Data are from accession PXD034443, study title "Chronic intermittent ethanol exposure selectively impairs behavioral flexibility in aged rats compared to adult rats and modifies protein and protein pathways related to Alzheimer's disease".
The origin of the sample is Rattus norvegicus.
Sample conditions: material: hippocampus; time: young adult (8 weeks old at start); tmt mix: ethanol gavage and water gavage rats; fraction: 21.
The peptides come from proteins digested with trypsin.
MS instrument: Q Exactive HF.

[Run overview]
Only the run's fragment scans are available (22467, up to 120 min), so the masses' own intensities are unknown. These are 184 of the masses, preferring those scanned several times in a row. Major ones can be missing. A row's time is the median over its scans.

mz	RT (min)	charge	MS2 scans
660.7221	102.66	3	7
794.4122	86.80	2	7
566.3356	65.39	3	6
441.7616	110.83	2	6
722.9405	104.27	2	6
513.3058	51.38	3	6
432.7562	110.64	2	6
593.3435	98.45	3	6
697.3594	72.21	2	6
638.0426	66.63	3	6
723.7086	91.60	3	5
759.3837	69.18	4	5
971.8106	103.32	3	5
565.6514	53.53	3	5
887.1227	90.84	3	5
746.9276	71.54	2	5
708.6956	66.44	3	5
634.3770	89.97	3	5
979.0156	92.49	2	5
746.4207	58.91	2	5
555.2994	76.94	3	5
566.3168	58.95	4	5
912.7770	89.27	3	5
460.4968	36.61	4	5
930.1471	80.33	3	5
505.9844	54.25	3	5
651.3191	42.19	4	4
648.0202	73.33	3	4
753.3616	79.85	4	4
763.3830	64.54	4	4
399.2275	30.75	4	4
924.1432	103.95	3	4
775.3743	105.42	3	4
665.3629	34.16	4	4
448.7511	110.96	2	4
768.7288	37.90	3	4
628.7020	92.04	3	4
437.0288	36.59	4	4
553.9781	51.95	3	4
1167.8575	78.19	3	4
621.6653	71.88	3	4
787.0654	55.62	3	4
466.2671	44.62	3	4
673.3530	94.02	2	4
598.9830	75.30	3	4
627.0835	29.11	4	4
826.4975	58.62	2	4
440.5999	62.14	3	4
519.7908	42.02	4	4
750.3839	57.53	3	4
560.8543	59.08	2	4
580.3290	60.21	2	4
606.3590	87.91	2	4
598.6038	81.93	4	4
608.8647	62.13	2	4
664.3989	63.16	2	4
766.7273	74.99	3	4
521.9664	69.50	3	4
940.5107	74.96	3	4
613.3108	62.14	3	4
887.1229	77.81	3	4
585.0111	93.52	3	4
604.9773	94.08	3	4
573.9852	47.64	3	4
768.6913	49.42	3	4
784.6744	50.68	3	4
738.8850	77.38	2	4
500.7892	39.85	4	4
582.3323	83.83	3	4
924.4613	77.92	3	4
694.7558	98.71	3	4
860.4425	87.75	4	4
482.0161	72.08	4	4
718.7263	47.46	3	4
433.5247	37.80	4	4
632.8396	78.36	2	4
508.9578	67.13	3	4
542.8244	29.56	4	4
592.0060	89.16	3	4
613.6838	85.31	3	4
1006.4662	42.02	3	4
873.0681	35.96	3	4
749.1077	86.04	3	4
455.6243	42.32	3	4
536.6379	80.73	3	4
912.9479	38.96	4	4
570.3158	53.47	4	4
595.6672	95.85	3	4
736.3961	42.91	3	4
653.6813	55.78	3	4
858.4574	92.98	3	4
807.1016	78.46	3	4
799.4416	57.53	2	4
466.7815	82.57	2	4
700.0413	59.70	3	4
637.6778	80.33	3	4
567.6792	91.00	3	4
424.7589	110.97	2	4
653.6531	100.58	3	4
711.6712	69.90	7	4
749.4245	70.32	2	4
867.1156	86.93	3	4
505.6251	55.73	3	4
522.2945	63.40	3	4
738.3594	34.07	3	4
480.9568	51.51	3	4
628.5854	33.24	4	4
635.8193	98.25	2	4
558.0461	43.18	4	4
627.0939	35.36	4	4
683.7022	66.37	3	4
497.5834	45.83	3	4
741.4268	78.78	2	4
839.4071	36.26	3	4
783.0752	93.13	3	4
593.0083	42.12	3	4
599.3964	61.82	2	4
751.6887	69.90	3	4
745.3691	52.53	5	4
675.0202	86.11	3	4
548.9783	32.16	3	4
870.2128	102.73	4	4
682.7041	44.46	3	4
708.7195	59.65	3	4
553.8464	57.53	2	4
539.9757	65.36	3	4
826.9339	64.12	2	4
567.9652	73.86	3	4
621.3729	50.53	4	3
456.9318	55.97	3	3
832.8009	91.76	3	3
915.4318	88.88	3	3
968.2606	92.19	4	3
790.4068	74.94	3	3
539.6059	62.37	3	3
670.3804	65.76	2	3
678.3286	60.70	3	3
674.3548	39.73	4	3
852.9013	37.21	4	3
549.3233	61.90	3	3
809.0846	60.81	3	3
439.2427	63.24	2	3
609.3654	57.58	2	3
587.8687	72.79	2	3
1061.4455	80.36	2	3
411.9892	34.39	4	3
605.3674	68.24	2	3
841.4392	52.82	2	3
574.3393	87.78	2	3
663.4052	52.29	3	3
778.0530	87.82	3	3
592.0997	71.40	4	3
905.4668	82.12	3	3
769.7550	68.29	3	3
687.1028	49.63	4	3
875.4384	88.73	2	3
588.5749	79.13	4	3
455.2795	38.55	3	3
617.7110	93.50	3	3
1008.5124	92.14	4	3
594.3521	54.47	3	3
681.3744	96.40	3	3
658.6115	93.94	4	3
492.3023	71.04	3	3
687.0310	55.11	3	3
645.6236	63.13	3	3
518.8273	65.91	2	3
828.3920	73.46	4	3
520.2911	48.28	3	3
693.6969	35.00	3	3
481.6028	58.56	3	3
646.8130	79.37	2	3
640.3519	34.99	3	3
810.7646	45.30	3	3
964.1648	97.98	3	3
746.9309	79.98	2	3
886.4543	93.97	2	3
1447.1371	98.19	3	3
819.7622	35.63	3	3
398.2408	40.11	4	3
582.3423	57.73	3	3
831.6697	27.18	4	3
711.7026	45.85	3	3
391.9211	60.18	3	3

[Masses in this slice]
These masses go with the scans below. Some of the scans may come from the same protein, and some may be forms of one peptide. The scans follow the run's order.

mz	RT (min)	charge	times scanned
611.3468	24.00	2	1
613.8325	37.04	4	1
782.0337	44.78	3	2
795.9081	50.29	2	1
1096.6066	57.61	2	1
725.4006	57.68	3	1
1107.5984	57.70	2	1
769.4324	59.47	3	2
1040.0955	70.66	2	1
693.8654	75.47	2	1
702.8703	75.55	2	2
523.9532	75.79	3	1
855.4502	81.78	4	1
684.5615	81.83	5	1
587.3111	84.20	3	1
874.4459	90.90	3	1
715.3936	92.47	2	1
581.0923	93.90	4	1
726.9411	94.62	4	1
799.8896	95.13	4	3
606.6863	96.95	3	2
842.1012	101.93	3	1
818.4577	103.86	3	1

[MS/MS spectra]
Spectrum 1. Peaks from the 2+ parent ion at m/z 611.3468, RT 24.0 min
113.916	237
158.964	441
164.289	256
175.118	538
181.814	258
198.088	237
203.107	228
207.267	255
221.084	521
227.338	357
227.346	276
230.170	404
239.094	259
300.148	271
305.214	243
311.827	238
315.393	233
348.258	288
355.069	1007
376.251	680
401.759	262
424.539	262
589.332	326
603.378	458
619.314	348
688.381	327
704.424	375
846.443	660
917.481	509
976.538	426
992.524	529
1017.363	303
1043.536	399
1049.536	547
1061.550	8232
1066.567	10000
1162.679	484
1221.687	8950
Putative IDs:
1) [TMTpro]-AQVTGQSAR	moderate
Source protein: Glycine--tRNA ligase (Gars1, Q5I0G4), if the peptide is right
Peak annotations:
1221.687,precursor
376.251,b1
846.443,y8
175.118,y1
603.378,b3
976.538,b7
704.424,b4
619.314,y6
348.258,a1
305.214,tag ion

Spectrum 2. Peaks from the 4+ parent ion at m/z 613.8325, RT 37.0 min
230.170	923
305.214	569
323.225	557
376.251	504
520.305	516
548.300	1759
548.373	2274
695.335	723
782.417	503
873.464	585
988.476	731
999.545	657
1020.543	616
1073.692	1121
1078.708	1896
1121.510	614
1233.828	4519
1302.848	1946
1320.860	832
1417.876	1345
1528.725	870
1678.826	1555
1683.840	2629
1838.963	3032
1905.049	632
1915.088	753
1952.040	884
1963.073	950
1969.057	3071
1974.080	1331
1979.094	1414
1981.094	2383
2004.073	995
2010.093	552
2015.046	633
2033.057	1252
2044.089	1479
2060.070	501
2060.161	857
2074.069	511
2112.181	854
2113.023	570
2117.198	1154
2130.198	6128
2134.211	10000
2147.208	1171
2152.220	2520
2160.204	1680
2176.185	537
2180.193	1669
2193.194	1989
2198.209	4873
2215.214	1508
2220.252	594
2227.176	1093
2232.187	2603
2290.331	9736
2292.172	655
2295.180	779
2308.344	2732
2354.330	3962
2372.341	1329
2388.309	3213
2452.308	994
Putative IDs:
1) [TMTpro]-AGDM[Oxidation]LEDS[Phospho]PK[TMTpro]RPK[TMTpro]	moderate
Source protein: Hepatoma-derived growth factor (Hdgf, Q8VHK7), if the peptide is right
Peak annotations:
1233.828,y5
548.373,y2
1302.848,y6-98
548.300,b3
1979.094,y12-98
1417.876,y7-98
2452.308,precursor
695.335,b4
1121.510,b8-98
873.464,b6-64
305.214,tag ion
520.305,a3
376.251,b1

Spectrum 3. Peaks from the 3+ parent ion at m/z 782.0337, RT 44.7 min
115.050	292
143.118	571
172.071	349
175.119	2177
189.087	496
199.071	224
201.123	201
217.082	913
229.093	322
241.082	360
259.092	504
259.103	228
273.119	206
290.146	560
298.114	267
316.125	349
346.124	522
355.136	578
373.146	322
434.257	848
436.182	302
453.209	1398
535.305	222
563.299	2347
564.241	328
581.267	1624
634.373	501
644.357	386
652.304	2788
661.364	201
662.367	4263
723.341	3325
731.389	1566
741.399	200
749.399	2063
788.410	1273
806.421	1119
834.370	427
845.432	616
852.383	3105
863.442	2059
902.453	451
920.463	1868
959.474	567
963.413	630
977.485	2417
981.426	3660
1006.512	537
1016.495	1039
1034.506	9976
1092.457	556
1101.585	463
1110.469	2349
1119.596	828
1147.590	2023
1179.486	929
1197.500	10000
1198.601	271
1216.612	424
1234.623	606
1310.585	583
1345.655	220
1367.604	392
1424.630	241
Putative IDs:
1) [TMTpro]-EEVSGGGGGISEEEAAQYDR	very high
Source protein: SUMO-activating enzyme subunit 1 (Sae1, Q6AXQ0)
Peak annotations:
1197.500,y10
1034.506,b9
662.367,b3
981.426,y8
723.341,y6
852.383,y7
652.304,y5
977.485,b8
1110.469,y9
563.299,b2
175.119,y1
749.399,b4
863.442,b6
1147.590,b10
920.463,b7
581.267,y4
731.389,b4-18
453.209,y3
788.410,b5-18
806.421,b5
1016.495,b9-18
1179.486,y10-18
217.082,internal SE
434.257,b1
1119.596,a10
963.413,y8-18
845.432,b6-18
1234.623,b11
1310.585,y11
959.474,b8-18
290.146,y2
1092.457,y9-18
1006.512,a9
346.124,internal SEE
259.092,internal EE
634.373,a3
189.087,internal SE-28
902.453,b7-18
834.370,y7-18
1216.612,b11-18
1367.604,y12
644.357,b3-18
241.082,internal EE-18
172.071,internal GGG
564.241,y4-17
229.093,internal GGGG
436.182,y3-17
115.050,internal GG
1424.630,y13
259.103,internal SGGG
199.071,internal SE-18
535.305,a2
1345.655,b12-18
273.119,y2-17
201.123,internal IS

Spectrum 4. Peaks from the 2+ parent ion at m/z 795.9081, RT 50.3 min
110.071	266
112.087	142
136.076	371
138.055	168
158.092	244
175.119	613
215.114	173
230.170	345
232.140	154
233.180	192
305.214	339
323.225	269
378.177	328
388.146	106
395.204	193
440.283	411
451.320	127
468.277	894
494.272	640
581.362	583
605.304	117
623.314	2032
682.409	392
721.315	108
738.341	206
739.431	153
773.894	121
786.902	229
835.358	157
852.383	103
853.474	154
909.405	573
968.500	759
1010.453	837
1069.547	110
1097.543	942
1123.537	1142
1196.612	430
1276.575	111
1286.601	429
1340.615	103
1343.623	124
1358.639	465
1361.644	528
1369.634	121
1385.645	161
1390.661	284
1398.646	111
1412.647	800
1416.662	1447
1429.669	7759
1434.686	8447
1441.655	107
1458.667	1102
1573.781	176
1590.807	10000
Putative IDs:
1) [TMTpro]-YLTGNDEVYGR	very high
Source protein: Family with sequence similarity 171, member B (Fam171b, D3ZTG3)
Peak annotations:
1590.807,precursor
623.314,y5
1123.537,y10
1097.543,b7
468.277,b1
1010.453,y9
968.500,b6
494.272,y4
175.119,y1
581.362,b2
909.405,y8
1196.612,b8
440.283,a1
682.409,b3
136.076,imm. Y
305.214,tag ion
378.177,y3-17
158.092,y1-17
786.902,precursor-18^2+
738.341,y6
395.204,y3
215.114,y2-17
835.358,y7-17
853.474,b5
232.140,y2
739.431,b4
112.087,imm. R-17
605.304,y5-18
1069.547,a7
721.315,y6-17
388.146,internal TGND
852.383,y7

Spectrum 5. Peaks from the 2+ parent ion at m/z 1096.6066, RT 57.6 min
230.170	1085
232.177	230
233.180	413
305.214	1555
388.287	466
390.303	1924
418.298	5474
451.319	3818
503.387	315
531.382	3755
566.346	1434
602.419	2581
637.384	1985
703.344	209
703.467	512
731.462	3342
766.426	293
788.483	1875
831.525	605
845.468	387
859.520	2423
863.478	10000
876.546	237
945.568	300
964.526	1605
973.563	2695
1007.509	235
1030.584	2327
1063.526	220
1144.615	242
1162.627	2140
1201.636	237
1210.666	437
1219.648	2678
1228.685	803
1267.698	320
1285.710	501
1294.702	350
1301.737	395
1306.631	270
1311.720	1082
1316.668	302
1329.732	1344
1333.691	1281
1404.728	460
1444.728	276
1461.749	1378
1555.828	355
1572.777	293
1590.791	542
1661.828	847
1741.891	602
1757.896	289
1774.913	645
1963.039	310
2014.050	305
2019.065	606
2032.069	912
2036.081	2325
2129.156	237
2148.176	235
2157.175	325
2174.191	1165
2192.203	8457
Putative IDs:
1) [TMTpro]-IIAEGANGPTTPEADK[TMTpro]	very high
Source protein: Glutamate dehydrogenase 1, mitochondrial (Glud1, P10860)
Peak annotations:
863.478,y5
2192.203,precursor
418.298,b1
451.319,y1
531.382,b2
731.462,b4
973.563,b7
1219.648,y9
602.419,b3
859.520,b6
1030.584,b8
1162.627,y8
637.384,y3
390.303,a1
788.483,b5
964.526,y6
305.214,tag ion
566.346,y2
1461.749,y12
1329.732,b11
1333.691,y10
1311.720,b11-18
1661.828,y14
1228.685,b10
1774.913,y15
831.525,a6
1741.891,b15
1590.791,y13
703.467,a4
1404.728,y11
1210.666,b10-18
1301.737,a11
845.468,y5-18
1555.828,b13
503.387,a2
1316.668,y10-17
945.568,a7
766.426,y4
1572.777,y13-18
1757.896,y15-17
1444.728,y12-17
1144.615,y8-18
1201.636,y9-18

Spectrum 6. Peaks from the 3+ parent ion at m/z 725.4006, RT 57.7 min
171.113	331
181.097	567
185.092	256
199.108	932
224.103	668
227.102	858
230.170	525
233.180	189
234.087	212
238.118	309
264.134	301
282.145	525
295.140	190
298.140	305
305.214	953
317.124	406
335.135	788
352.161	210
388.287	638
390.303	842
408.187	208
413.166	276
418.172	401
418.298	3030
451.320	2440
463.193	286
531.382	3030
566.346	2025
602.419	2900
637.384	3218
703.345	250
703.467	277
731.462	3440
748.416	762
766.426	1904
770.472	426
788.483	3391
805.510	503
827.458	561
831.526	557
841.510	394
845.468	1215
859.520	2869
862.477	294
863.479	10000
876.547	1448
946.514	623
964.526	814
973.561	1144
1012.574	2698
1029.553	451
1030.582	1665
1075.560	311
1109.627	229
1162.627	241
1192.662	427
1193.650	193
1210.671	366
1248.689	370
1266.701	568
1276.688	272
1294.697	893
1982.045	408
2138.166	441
Compared with scan 5, this peptide measures about 18.02 Da lighter. The peaks in common include that scan's b7, b8, y1, y2, y3, y4, y5 and y6. Shifted by that mass: that scan's b10 to 1210.671.
Putative IDs:
1) [TMTpro]-IIAEGANGPT[Dehydrated]TPEADK[TMTpro]	moderate
Source protein: Glutamate dehydrogenase 1, mitochondrial (Glud1, P10860), if the peptide is right
Peak annotations:
863.479,y5
731.462,b4
788.483,b5
637.384,y3
418.298,b1
531.382,b2
602.419,b3
859.520,b6
1012.574,b8-18
451.320,y1
566.346,y2
766.426,y4
1030.582,b8
845.468,y5-18
973.561,b7
305.214,tag ion
199.108,internal TP
1294.697,b11-17
227.102,internal PE
390.303,a1
964.526,y6
748.416,y4-18
946.514,y6-18
181.097,internal PT[Dehydrated]
831.526,a6
282.145,internal PT[Dehydrated]T
1029.553,y7-18
1192.662,b10-18
770.472,b5-18
841.510,b6-18
1210.671,b10
171.113,internal TP-28
238.118,internal GPT[Dehydrated]
298.140,internal PEA
264.134,internal PT[Dehydrated]T-18
703.467,a4
413.166,internal PEAD
185.092,internal T[Dehydrated]T
1109.627,b9-18
352.161,internal NGPT[Dehydrated]
1193.650,b10-17

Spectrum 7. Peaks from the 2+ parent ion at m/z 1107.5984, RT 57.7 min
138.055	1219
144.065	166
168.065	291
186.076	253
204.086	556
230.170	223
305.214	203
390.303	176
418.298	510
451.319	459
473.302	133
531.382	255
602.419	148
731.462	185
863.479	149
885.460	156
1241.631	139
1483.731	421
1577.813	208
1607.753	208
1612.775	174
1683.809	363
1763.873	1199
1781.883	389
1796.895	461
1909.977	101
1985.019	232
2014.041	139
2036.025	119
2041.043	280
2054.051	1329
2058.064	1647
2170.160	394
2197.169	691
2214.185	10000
Relative to scan 5, the neutral mass is about 21.98 Da heavier. Shared peaks include that scan's b1, b2, b3, b4 and y1. Moved by the same mass: scan 5's b13 to 1577.813, b15 to 1763.873, y5 to 885.460, y9 to 1241.631, y12 to 1483.731.
Putative IDs:
1) [TMTpro]-IIAEGANGPTTPEADK[TMTpro] with a sodium ion in place of a proton (+21.982 Da); the site is not settled	high
Source protein: Glutamate dehydrogenase 1, mitochondrial (Glud1, P10860)
Peak annotations:
2214.185,precursor
1763.873,b15
418.298,b1
1796.895,y15
451.319,y1
1483.731,y12
1683.809,y14
531.382,b2
1577.813,b13
305.214,tag ion
731.462,b4
390.303,a1
1612.775,y13
885.460,y5
602.419,b3
1241.631,y9

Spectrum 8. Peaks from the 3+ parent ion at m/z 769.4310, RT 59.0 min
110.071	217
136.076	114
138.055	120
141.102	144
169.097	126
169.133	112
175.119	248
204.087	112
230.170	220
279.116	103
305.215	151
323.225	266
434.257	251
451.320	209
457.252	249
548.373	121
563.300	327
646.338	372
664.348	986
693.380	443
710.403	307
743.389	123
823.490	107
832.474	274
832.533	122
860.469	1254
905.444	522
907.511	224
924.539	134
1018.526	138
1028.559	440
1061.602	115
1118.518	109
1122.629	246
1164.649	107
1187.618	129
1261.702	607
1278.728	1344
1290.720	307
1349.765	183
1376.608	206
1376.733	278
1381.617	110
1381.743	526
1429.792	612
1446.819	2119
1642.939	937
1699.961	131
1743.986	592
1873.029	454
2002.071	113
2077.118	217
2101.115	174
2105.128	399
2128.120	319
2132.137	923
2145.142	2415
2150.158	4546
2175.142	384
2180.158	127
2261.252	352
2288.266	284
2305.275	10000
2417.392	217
Putative IDs:
1) [TMTpro]-EETPVPAPGSITIPRPQGR	very high
Source protein: DENN domain containing 1A (Dennd1a, A0ABK0LPF5)
Peak annotations:
1446.819,y14
1278.728,y12
860.469,b5
664.348,b3
1642.939,y16
1429.792,y14-17
1261.702,y12-17
1743.986,y17
1873.029,y18
693.380,y6-17
1028.559,b7
646.338,b3-18
563.300,b2
710.403,y6
832.474,a5
434.257,b1
457.252,y4
175.119,y1
907.511,y8-17
1349.765,y13
305.215,tag ion
924.539,y8
743.389,b4-18
823.490,y7
1164.649,y11-17

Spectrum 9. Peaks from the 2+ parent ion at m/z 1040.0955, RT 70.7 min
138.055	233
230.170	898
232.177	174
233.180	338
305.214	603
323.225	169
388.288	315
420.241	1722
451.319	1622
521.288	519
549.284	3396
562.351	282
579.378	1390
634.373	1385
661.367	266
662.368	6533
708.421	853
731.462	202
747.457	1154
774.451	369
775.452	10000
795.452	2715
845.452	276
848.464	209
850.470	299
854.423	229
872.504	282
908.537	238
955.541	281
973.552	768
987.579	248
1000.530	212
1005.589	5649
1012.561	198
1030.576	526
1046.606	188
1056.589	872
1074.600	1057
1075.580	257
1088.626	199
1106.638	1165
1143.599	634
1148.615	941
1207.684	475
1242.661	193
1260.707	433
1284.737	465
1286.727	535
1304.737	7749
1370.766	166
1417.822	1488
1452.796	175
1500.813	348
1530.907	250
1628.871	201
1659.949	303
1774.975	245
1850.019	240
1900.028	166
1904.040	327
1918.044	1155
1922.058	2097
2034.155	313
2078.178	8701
Putative IDs:
1) [TMTpro]-DEILPTTPISEQK[TMTpro]	very high
Source protein: Small ribosomal subunit protein uS3 (Rps3, P62909)
Peak annotations:
775.452,b4
1304.737,y9
662.368,b3
1005.589,y6
549.284,b2
795.452,y4
420.241,b1
451.319,y1
1417.822,y10
579.378,y2
634.373,a3
1106.638,y7
747.457,a4
1074.600,b7
1056.589,b7-18
708.421,y3
973.552,b6
305.214,tag ion
1286.727,y9-18
521.288,a2
1207.684,y8
1284.737,b9
1500.813,b11
1659.949,y12
562.351,y2-17
872.504,b5
955.541,b6-18
1530.907,y11
987.579,y6-18
908.537,y5
1628.871,b12
1088.626,y7-18
1046.606,a7

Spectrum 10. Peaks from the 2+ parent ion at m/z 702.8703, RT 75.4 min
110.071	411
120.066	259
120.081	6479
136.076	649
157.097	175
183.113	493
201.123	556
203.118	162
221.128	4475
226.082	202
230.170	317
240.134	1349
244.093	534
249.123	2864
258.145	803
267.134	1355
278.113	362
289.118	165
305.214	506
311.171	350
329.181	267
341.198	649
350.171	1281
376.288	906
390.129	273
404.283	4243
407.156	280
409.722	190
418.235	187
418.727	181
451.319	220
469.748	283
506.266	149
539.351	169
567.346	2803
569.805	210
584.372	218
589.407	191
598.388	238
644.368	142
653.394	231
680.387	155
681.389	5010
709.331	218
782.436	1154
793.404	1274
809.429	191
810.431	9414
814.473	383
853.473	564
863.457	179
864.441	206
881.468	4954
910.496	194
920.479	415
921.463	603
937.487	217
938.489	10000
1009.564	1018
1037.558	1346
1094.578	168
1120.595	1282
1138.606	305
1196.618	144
Putative IDs:
1) [TMTpro]-VYNEAGVTFT	very high
Source protein: Glutamate dehydrogenase 1, mitochondrial (Glud1, P10860)
Peak annotations:
938.489,b6
810.431,b4
120.081,imm. F
681.389,b3
881.468,b5
404.283,b1
249.123,y2-18
567.346,b2
267.134,y2
240.134,internal GVT-18
1037.558,b7
1120.595,b8-18
350.171,y3-18
793.404,b4-17
782.436,a4
1009.564,a7
376.288,a1
258.145,internal GVT
136.076,imm. Y
921.463,b6-17
853.473,a5
201.123,internal VT
244.093,internal NE
305.214,tag ion
183.113,internal VT-18
920.479,b6-18
278.113,internal YN
1138.606,b8
407.156,internal YNE
329.181,internal AGVT
120.066,y1
653.394,a3
864.441,b5-17
226.082,internal NE-18
910.496,a6
863.457,b5-18
157.097,internal GV
539.351,a2
506.266,y5-18

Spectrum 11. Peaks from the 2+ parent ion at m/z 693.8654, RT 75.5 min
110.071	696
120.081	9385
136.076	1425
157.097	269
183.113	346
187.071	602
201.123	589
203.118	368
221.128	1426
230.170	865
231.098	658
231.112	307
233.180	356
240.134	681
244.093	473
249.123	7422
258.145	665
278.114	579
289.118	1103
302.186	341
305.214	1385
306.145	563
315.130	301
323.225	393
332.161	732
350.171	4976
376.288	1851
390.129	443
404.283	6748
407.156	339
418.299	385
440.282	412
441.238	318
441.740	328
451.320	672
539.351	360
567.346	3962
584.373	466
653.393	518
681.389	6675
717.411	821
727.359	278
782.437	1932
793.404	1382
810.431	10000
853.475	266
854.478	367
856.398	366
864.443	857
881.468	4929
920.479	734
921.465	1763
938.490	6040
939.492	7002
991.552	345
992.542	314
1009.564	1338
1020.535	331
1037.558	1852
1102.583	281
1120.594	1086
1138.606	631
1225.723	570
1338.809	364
Against scan 10, the neutral mass is about 18.01 Da lighter. Recurring here: that scan's b1, b2, b3, b4, b5, b6, b7 and b8. Moved by the same mass: scan 10's y2 to 249.123.
Putative IDs:
1) [TMTpro]-VYNEAGVTFT[Dehydrated]	high
Source protein: Glutamate dehydrogenase 1, mitochondrial (Glud1, P10860)
Peak annotations:
810.431,b4
120.081,imm. F
249.123,y2
939.492,b6 iso1
404.283,b1
681.389,b3
938.490,b6
350.171,y3
881.468,b5
567.346,b2
782.437,a4
1037.558,b7
376.288,a1
921.465,b6-17
136.076,imm. Y
305.214,tag ion
793.404,b4-17
1009.564,a7
1120.594,b8-18
864.443,b5-17
920.479,b6-18
332.161,y3-18
240.134,internal GVT-18
258.145,internal GVT
1138.606,b8
201.123,internal VT
278.114,internal YN
653.393,a3
244.093,internal NE
539.351,a2
183.113,internal VT-18
407.156,internal YNE
1020.535,b7-17
231.112,y2-18
315.130,internal NEA
157.097,internal GV
853.475,a5

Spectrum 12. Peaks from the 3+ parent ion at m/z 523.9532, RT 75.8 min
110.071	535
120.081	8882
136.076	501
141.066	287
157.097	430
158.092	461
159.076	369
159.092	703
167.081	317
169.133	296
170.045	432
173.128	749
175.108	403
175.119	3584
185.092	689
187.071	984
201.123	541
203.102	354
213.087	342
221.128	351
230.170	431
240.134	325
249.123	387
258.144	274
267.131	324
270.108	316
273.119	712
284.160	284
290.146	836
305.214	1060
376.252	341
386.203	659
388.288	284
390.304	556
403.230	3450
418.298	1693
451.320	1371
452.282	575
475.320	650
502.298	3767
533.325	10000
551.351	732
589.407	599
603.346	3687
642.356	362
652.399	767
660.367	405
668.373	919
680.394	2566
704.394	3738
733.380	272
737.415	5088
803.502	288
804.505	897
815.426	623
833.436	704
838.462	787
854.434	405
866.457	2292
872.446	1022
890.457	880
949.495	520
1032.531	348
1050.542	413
Putative IDs:
1) [TMTpro]-LDFGETTVLDR	very high
Source protein: mitogen-activated protein kinase kinase kinase (Map3k5, A0A8I6AEL0)
Peak annotations:
533.325,b2
120.081,imm. F
737.415,b4
502.298,y4
704.394,y6
603.346,y5
175.119,y1
403.230,y3
680.394,b3
866.457,b5
418.298,b1
305.214,tag ion
872.446,y8-18
187.071,internal GE
890.457,y8
290.146,y2
838.462,a5
652.399,a3
173.128,internal TV-28
273.119,y2-17
833.436,y7
185.092,internal TT-18
386.203,y3-17
815.426,y7-18
390.304,a1
201.123,internal TV
949.495,b6-18
158.092,y1-17
1050.542,b7-18
175.108,internal TT-28
159.076,internal GE-28
203.102,internal TT

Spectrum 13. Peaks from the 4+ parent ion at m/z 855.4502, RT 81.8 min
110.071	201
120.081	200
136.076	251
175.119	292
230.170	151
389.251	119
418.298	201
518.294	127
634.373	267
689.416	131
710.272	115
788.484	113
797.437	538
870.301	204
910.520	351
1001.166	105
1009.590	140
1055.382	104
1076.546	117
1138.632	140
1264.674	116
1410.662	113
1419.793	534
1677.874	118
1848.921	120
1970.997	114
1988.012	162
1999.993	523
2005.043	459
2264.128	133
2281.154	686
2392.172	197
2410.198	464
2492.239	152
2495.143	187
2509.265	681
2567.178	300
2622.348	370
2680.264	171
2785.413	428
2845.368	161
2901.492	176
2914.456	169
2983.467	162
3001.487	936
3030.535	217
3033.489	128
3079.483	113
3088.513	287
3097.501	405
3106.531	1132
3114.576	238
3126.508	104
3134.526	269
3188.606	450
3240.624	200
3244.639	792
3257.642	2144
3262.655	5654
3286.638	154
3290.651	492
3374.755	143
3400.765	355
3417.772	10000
Putative IDs:
1) [TMTpro]-ISEYIVEFEGNREEPGK[TMTpro]WEELTR	very high
Source protein: Neural cell adhesion molecule L1-like protein (Chl1, M0RC17)
Peak annotations:
3001.487,y22
2281.154,y16
2509.265,y18
797.437,b4
1419.793,y9
1999.993,b14
2410.198,y17
2005.043,y14
2785.413,y20
2622.348,y19
910.520,b5
175.119,y1
634.373,b3
136.076,imm. Y
3030.535,b20
418.298,b1
120.081,imm. F
2392.172,y17-18
2901.492,b19
2914.456,y21
1988.012,y14-17
2983.467,y22-18
2492.239,y18-17
1138.632,b7
1009.590,b6
2264.128,y16-17
518.294,y4
389.251,y3
1677.874,y11
1001.166,y22^3+

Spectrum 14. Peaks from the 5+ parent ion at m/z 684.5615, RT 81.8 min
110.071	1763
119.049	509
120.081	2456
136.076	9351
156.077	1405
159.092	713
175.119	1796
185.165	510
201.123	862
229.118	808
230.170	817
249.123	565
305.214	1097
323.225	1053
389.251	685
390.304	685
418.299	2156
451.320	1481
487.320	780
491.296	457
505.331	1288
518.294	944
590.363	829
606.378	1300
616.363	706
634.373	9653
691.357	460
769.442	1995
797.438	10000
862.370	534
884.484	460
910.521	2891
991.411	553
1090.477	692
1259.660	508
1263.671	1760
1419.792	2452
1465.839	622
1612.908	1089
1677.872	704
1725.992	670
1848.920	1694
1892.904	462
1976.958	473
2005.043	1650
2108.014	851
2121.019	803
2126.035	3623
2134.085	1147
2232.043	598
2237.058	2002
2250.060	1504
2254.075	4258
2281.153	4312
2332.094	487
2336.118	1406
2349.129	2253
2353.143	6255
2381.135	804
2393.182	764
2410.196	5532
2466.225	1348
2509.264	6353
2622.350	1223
Same neutral mass as scan 13, at another charge and at about the same time. Recurring here: that scan's y4, y9, y11, y14, y16, y17, y18 and y19.
Putative IDs:
1) [TMTpro]-ISEYIVEFEGNREEPGK[TMTpro]WEELTR	very high
Source protein: Neural cell adhesion molecule L1-like protein (Chl1, M0RC17)
Peak annotations:
797.438,b4
634.373,b3
136.076,imm. Y
2509.264,y18
2410.196,y17
2281.153,y16
910.521,b5
120.081,imm. F
1419.792,y9
418.299,b1
769.442,a4
175.119,y1
2005.043,y14
606.378,a3
505.331,b2
2622.350,y19
2134.085,y15
305.214,tag ion
518.294,y4
201.123,internal VE-28
229.118,internal VE
487.320,b2-18
2393.182,y17-17
159.092,imm. W
616.363,b3-18
1677.872,y11
390.304,a1
389.251,y3

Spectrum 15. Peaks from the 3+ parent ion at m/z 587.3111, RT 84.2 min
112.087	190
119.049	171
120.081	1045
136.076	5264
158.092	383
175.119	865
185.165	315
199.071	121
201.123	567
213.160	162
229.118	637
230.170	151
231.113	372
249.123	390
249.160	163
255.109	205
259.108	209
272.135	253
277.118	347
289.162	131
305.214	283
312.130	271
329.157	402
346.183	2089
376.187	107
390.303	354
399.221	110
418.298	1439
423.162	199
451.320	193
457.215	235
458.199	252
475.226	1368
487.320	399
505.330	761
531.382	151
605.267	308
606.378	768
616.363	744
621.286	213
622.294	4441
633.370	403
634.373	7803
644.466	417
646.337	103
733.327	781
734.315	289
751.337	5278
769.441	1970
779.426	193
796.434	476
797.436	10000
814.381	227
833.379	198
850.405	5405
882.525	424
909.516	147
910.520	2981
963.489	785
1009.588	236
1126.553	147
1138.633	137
Compared with scan 14, the neutral mass is about 1658.86 Da lighter. Shared peaks include scan 14's b1, b2, b3, b4, b5 and y1. Moved by the same mass: scan 14's y14 to 346.183 (y3 here), y15 to 475.226 (y4 here), y16 to 622.294 (y5 here), y17 to 751.337 (y6 here), y18 to 850.405 (y7 here).
Putative IDs:
1) [TMTpro]-ISEYIVEFEGNR	very high
Source protein: Neural cell adhesion molecule L1-like protein (Chl1, M0RC17)
Peak annotations:
797.436,b4
634.373,b3
850.405,y7
751.337,y6
136.076,imm. Y
622.294,y5
910.520,b5
346.183,y3
769.441,a4
418.298,b1
475.226,y4
120.081,imm. F
175.119,y1
963.489,y8
733.327,y6-18
606.378,a3
505.330,b2
616.363,b3-18
229.118,internal VE
201.123,internal VE-28
882.525,a5
329.157,y3-17
487.320,b2-18
249.123,internal EF-28
158.092,y1-17
390.303,a1
277.118,internal EF
185.165,internal IV-28
605.267,y5-17
734.315,y6-17
305.214,tag ion
272.135,y2-17
458.199,y4-17
1009.588,b6
457.215,y4-18
259.108,internal EF-18
833.379,y7-17
779.426,b4-18
112.087,imm. R-17
213.160,internal IV
1126.553,y9
1138.633,b7
289.162,y2
376.187,y9^3+

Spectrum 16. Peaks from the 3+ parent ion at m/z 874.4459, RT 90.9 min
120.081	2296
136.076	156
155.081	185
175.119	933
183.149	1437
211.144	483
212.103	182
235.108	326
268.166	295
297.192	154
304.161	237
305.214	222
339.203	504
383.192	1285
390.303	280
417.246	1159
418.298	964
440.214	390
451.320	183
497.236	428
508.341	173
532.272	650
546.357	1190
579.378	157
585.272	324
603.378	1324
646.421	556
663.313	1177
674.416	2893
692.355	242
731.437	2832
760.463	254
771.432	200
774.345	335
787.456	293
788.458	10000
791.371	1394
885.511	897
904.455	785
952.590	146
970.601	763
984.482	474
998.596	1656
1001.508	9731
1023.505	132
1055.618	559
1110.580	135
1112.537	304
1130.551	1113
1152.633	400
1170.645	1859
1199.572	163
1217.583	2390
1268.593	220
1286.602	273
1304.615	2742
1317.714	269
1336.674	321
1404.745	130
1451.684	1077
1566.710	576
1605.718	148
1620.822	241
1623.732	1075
Putative IDs:
1) [TMTpro]-LQGAGGPLGDFSSEPLQMDLER	very high
Source protein: DENN domain containing 1A (Dennd1a, A0ABK0LPF5)
Peak annotations:
788.458,b6
1001.508,y8
674.416,b4
731.437,b5
1304.615,y11
1217.583,y10
120.081,imm. F
1170.645,b10
998.596,b8
183.149,internal PL-28
791.371,y6
603.378,b3
383.192,internal PLGD
546.357,b2
663.313,y5
417.246,y3
1130.551,y9
1451.684,y12
1623.732,y14
418.298,b1
175.119,y1
885.511,b7
904.455,y7
970.601,a8
532.272,y4
1566.710,y13
1055.618,b9
646.421,a4
339.203,internal PLQ
211.144,internal PL
984.482,y8-17
1152.633,b10-18
774.345,y6-17
235.108,internal FS
585.272,internal PLQMD
1112.537,y9-18
268.166,internal GPL
390.303,a1
1286.602,y11-18
1317.714,b11
760.463,a6
1620.822,b14
304.161,y2
305.214,tag ion
771.432,b6-17
155.081,internal GP
212.103,internal GGP
1199.572,y10-18
1605.718,y14-18
1404.745,b12

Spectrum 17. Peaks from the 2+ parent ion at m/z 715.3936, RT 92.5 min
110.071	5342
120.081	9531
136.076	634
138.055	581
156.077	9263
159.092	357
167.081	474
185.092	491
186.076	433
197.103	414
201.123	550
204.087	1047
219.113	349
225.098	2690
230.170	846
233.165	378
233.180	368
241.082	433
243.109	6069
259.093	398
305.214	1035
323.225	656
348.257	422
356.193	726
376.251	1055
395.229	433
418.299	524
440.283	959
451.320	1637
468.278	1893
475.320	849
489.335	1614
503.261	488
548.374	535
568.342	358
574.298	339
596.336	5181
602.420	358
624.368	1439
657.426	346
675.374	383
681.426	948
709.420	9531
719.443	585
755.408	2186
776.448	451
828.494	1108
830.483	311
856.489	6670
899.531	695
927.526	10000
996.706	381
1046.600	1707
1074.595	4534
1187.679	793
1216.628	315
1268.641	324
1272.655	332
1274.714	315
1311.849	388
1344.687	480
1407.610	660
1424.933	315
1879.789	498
Putative IDs:
1) [TMTpro]-YQLFAFISH	very high
Source protein: Ubiquitin carboxyl-terminal hydrolase (Usp5, A6ILL7)
Peak annotations:
927.526,b5
120.081,imm. F
709.420,b3
156.077,y1
856.489,b4
243.109,y2
110.071,imm. H
596.336,b2
1074.595,b6
225.098,y2-18
468.278,b1
1046.600,a6
828.494,a4
305.214,tag ion
440.283,a1
681.426,a3
1187.679,b7
356.193,y3
899.531,a5
136.076,imm. Y
201.123,internal IS
503.261,y4
568.342,a2
219.113,internal FA
574.298,y5
1274.714,b8

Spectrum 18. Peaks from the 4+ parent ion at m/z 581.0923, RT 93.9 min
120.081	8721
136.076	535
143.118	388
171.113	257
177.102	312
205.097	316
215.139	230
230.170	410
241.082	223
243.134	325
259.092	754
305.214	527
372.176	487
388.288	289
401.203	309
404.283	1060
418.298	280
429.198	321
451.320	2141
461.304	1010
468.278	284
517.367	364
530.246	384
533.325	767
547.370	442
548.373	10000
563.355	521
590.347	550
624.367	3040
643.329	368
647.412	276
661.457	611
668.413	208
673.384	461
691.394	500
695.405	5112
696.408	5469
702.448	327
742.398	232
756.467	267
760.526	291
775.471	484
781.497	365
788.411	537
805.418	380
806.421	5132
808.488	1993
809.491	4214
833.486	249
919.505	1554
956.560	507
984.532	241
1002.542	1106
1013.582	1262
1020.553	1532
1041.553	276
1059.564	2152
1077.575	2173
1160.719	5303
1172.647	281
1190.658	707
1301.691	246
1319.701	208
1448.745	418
Putative IDs:
1) [TMTpro]-VEGTDITGIEEIVIPK[TMTpro]	very high
Source protein: Small ribosomal subunit protein mS39 (Ptcd3, A0A8I6ANU2)
Peak annotations:
548.373,y2
806.421,b5
1077.575,b8
1059.564,b8-18
451.320,y1
919.505,b6
1020.553,b7
1002.542,b7-18
404.283,b1
533.325,b2
259.092,internal EE
1190.658,b9
661.457,y3
590.347,b3
788.411,b5-18
305.214,tag ion
691.394,b4
372.176,internal IEE
673.384,b4-18
1448.745,b11
143.118,internal GI-28
243.134,internal IE
429.198,internal GIEE
401.203,internal TGIE
760.526,y4
1172.647,b9-18
171.113,internal GI
1301.691,b10-18
215.139,internal IT
241.082,internal EE-18
1319.701,b10

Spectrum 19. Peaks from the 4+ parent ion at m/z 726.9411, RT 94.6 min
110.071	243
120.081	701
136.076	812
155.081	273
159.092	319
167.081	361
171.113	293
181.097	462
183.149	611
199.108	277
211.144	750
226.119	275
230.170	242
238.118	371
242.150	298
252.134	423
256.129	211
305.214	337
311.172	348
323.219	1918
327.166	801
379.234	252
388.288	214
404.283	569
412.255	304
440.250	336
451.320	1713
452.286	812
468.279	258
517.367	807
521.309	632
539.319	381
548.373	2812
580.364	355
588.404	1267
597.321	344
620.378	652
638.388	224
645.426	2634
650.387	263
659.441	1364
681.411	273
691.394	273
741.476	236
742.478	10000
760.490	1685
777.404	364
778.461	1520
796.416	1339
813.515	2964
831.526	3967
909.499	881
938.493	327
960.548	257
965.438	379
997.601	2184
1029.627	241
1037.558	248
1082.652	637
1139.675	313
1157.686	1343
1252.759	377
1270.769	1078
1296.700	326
Putative IDs:
1) [TMTpro]-VLAATAPTAGIPILQSVPSAPPPK[TMTpro]	very high
Source protein: Protein capicua homolog (Cic, A0A8I6APH0)
Peak annotations:
742.478,y4
831.526,b6
813.515,y5
548.373,y2
645.426,y3
997.601,y7
323.219,y3^2+
451.320,y1
760.490,b5
659.441,b4
1157.686,b10
588.404,b3
1270.769,b11
452.286,internal PILQ
517.367,b2
327.166,internal PTAG
211.144,internal IP
1082.652,b9-18
183.149,internal IP-28
404.283,b1
181.097,internal PT-18
539.319,internal PILQS
1252.759,b11-18
238.118,internal PSA-18
305.214,tag ion
440.250,internal PTAGI
1139.675,b10-18
242.150,internal LQ
171.113,internal GI
199.108,internal PT
1029.627,b8
638.388,internal PILQSV
256.129,internal PSA

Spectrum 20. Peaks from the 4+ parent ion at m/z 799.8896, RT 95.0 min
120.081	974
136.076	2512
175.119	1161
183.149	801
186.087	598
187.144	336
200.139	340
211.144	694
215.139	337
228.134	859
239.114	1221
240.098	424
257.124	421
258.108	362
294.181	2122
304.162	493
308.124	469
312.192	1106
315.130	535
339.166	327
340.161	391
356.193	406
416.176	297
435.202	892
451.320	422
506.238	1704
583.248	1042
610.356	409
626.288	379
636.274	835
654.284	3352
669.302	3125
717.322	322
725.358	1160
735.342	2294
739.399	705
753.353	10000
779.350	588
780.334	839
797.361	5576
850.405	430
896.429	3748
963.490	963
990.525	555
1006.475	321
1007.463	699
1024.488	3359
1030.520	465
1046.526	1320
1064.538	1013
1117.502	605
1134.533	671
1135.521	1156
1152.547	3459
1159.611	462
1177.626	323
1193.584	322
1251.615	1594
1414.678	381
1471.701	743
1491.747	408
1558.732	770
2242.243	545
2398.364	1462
Putative IDs:
1) THTQDAVPLTLGQEFSGYVQQVQYAMER	very high
Source protein: Fumarate hydratase, mitochondrial (Fh, P14408)
Peak annotations:
753.353,b7
797.361,y6
896.429,y7
1152.547,y9
1024.488,y8
654.284,b6
669.302,y5
136.076,imm. Y
735.342,b7-18
294.181,internal PLT-18
506.238,y4
1251.615,y10
1046.526,b10-18
239.114,b2
175.119,y1
725.358,a7
1135.521,y9-17
312.192,internal PLT
583.248,b5
1064.538,b10
120.081,imm. F
963.490,b9
435.202,y3
228.134,internal VQ
780.334,y6-17
636.274,b6-18
183.149,internal PL-28
1558.732,y13
1471.701,y12
1007.463,y8-17
211.144,internal PL
1134.533,y9-18
186.087,internal GQ
779.350,y6-18
315.130,internal QDA
304.162,y2
308.124,internal SGY
1159.611,b11-18
850.405,b8
240.098,internal QE-18
257.124,internal QQ
610.356,internal PLTLGQ
1491.747,b14
356.193,internal VQQ
340.161,b3
1414.678,y11
626.288,a6
258.108,internal QE
200.139,internal VQ-28
215.139,internal LT
187.144,internal LT-28
1177.626,b11
1006.475,y8-18
416.176,internal TQDA

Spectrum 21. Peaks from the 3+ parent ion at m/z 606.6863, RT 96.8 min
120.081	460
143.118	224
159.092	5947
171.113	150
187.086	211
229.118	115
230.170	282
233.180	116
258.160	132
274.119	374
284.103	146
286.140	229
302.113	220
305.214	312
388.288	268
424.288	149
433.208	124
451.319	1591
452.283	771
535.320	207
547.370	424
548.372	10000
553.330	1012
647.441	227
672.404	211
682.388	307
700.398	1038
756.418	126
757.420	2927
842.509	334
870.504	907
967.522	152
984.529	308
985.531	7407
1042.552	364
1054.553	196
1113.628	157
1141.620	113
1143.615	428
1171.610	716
Putative IDs:
1) [TMTpro]-FTFGLDWVPK[TMTpro]	very high
Source protein: Ubiquitin carboxyl-terminal hydrolase (Usp5, A6ILL7)
Peak annotations:
548.372,y2
985.531,b6
159.092,imm. W
757.420,b4
451.319,y1
700.398,b3
553.330,b2
870.504,b5
452.283,b1
1171.610,b7
120.081,imm. F
1143.615,a7
274.119,internal DW-28
842.509,a5
305.214,tag ion
682.388,b3-18
286.140,internal GLD
647.441,y3
143.118,internal GL-28
302.113,internal DW
672.404,a3
535.320,b2-18
967.522,b6-18
171.113,internal GL
424.288,a1
433.208,internal FGLD
229.118,internal LD

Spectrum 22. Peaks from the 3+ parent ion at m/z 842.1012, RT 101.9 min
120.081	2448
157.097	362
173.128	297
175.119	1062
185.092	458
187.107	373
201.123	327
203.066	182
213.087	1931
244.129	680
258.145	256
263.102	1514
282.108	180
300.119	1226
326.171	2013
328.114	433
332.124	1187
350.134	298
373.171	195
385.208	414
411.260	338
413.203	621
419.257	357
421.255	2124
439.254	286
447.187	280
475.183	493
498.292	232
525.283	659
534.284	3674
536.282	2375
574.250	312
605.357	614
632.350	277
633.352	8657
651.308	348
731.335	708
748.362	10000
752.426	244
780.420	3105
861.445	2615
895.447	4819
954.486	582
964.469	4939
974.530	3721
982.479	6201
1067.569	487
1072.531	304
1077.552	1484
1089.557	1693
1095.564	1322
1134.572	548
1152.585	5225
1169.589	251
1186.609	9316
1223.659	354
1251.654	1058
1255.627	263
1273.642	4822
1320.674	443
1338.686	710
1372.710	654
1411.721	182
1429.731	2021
Putative IDs:
1) [TMTpro]-NDVFDSLGVSPDLLPDDFVR	very high
Source protein: SUMO-activating enzyme subunit 1 (Sae1, Q6AXQ0)
Peak annotations:
748.362,y6
1186.609,y10
633.352,b3
982.479,b6
1152.585,b8
964.469,b6-18
1273.642,y11
895.447,b5
974.530,y8
534.284,b2
780.420,b4
861.445,y7
120.081,imm. F
536.282,y4
421.255,y3
1429.731,y13
326.171,internal PDL
213.087,internal PD
1089.557,y9
263.102,internal FD
1077.552,b7-18
1095.564,b7
300.119,internal SPD
332.124,internal FDS-18
175.119,y1
1251.654,b9
1338.686,b10
731.335,y6-17
244.129,internal GVS
1372.710,y12
413.203,internal SPDL
605.357,a3
954.486,a6
1134.572,b8-18
475.183,internal PDDF
1067.569,a7
185.092,internal SP
1320.674,b10-18
328.114,internal PDD
187.107,internal VS
157.097,internal GV
419.257,b1
1223.659,a9
651.308,y5
201.123,internal SL
574.250,internal PDDFV
1072.531,y9-17
350.134,internal FDS
173.128,internal SL-28
439.254,internal PDLL
1255.627,y11-18
258.145,internal SLG
1169.589,y10-17
752.426,a4
373.171,internal DSLG
203.066,internal DS
1411.721,y13-18
282.108,internal SPD-18

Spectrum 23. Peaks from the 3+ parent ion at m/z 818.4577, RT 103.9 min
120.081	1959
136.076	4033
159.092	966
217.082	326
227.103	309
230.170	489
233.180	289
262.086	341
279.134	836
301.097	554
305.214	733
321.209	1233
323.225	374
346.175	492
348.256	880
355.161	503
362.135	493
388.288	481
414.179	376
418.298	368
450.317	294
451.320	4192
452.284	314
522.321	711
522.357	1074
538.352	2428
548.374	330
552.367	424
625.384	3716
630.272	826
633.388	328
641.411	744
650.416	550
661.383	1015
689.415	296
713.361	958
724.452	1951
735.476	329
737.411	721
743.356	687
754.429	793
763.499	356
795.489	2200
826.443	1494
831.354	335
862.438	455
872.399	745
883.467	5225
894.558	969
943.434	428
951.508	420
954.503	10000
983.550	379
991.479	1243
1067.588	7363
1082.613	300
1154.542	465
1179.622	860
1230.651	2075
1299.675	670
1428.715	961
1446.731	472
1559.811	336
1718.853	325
Putative IDs:
1) [TMTpro]-FTC[Carbamidomethyl]IGALYSELVAVSSK[TMTpro]	very high
Source protein: E3 ubiquitin-protein ligase UBR5 (Ubr5, Q62671)
Peak annotations:
954.503,b6
1067.588,b7
883.467,b5
451.320,y1
136.076,imm. Y
625.384,y3
538.352,y2
795.489,y5
1230.651,b8
120.081,imm. F
724.452,y4
826.443,b4
894.558,y6
1428.715,b10-18
713.361,b3
305.214,tag ion
1299.675,b9-18
1446.731,b10
262.086,internal TC[Carbamidomethyl]
1559.811,b11
217.082,internal SE
452.284,b1

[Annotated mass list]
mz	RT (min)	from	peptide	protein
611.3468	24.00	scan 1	[TMTpro]-AQVTGQSAR (uncertain)	Gars1, if the peptide is right
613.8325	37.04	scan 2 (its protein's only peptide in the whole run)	[TMTpro]-AGDM[Oxidation]LEDS[Phospho]PK[TMTpro]RPK[TMTpro] (uncertain)	Hdgf, if the peptide is right (rests on one peptide)
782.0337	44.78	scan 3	[TMTpro]-EEVSGGGGGISEEEAAQYDR	Sae1
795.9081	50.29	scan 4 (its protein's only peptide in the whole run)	[TMTpro]-YLTGNDEVYGR	Fam171b (rests on one peptide)
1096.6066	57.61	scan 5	[TMTpro]-IIAEGANGPTTPEADK[TMTpro]	Glud1
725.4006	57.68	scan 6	[TMTpro]-IIAEGANGPT[Dehydrated]TPEADK[TMTpro] (uncertain)	Glud1, if the peptide is right
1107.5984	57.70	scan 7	[TMTpro]-IIAEGANGPTTPEADK[TMTpro] + a sodium ion in place of a proton (+21.982 Da) (site open)	Glud1
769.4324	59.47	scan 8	[TMTpro]-EETPVPAPGSITIPRPQGR	Dennd1a
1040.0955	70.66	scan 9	[TMTpro]-DEILPTTPISEQK[TMTpro]	Rps3
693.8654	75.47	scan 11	[TMTpro]-VYNEAGVTFT[Dehydrated]	Glud1
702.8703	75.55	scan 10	[TMTpro]-VYNEAGVTFT	Glud1
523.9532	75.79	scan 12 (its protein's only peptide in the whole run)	[TMTpro]-LDFGETTVLDR	Map3k5 (rests on one peptide)
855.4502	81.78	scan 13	[TMTpro]-ISEYIVEFEGNREEPGK[TMTpro]WEELTR	Chl1
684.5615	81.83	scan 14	[TMTpro]-ISEYIVEFEGNREEPGK[TMTpro]WEELTR	Chl1
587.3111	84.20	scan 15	[TMTpro]-ISEYIVEFEGNR	Chl1
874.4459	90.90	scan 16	[TMTpro]-LQGAGGPLGDFSSEPLQMDLER	Dennd1a
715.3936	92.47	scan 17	[TMTpro]-YQLFAFISH	Usp5
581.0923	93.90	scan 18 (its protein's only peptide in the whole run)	[TMTpro]-VEGTDITGIEEIVIPK[TMTpro]	Ptcd3 (rests on one peptide)
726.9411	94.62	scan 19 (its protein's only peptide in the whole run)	[TMTpro]-VLAATAPTAGIPILQSVPSAPPPK[TMTpro]	Cic (rests on one peptide)
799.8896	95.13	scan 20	THTQDAVPLTLGQEFSGYVQQVQYAMER	Fh
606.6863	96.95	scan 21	[TMTpro]-FTFGLDWVPK[TMTpro]	Usp5
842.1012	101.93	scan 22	[TMTpro]-NDVFDSLGVSPDLLPDDFVR	Sae1
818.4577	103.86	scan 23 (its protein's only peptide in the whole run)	[TMTpro]-FTC[Carbamidomethyl]IGALYSELVAVSSK[TMTpro]	Ubr5 (rests on one peptide)

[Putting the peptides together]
- Scans 3 and 22: 2 peptides of SUMO-activating enzyme subunit 1 (Sae1, Q6AXQ0). These scans cover residues 5-24 and 277-296 of its 349 residues.
- Scans 5, 7, 10 and 11: 2 peptides of Glutamate dehydrogenase 1, mitochondrial (Glud1, P10860). These scans cover residues 400-415 and 549-558 of its 558 residues. Scan 6 may belong here too.
- Scans 8 and 16: 2 peptides of DENN domain containing 1A (Dennd1a, A0ABK0LPF5). These scans cover residues 782-800 and 819-840 of its 1117 residues.
- Scans 13, 14 and 15: 2 peptides of Neural cell adhesion molecule L1-like protein (Chl1, M0RC17). These scans cover residues 657-679 of its 1224 residues.
- Scans 17 and 21: 2 peptides of Ubiquitin carboxyl-terminal hydrolase (Usp5, A6ILL7). These scans cover residues 576-585 and 801-809 of its 858 residues.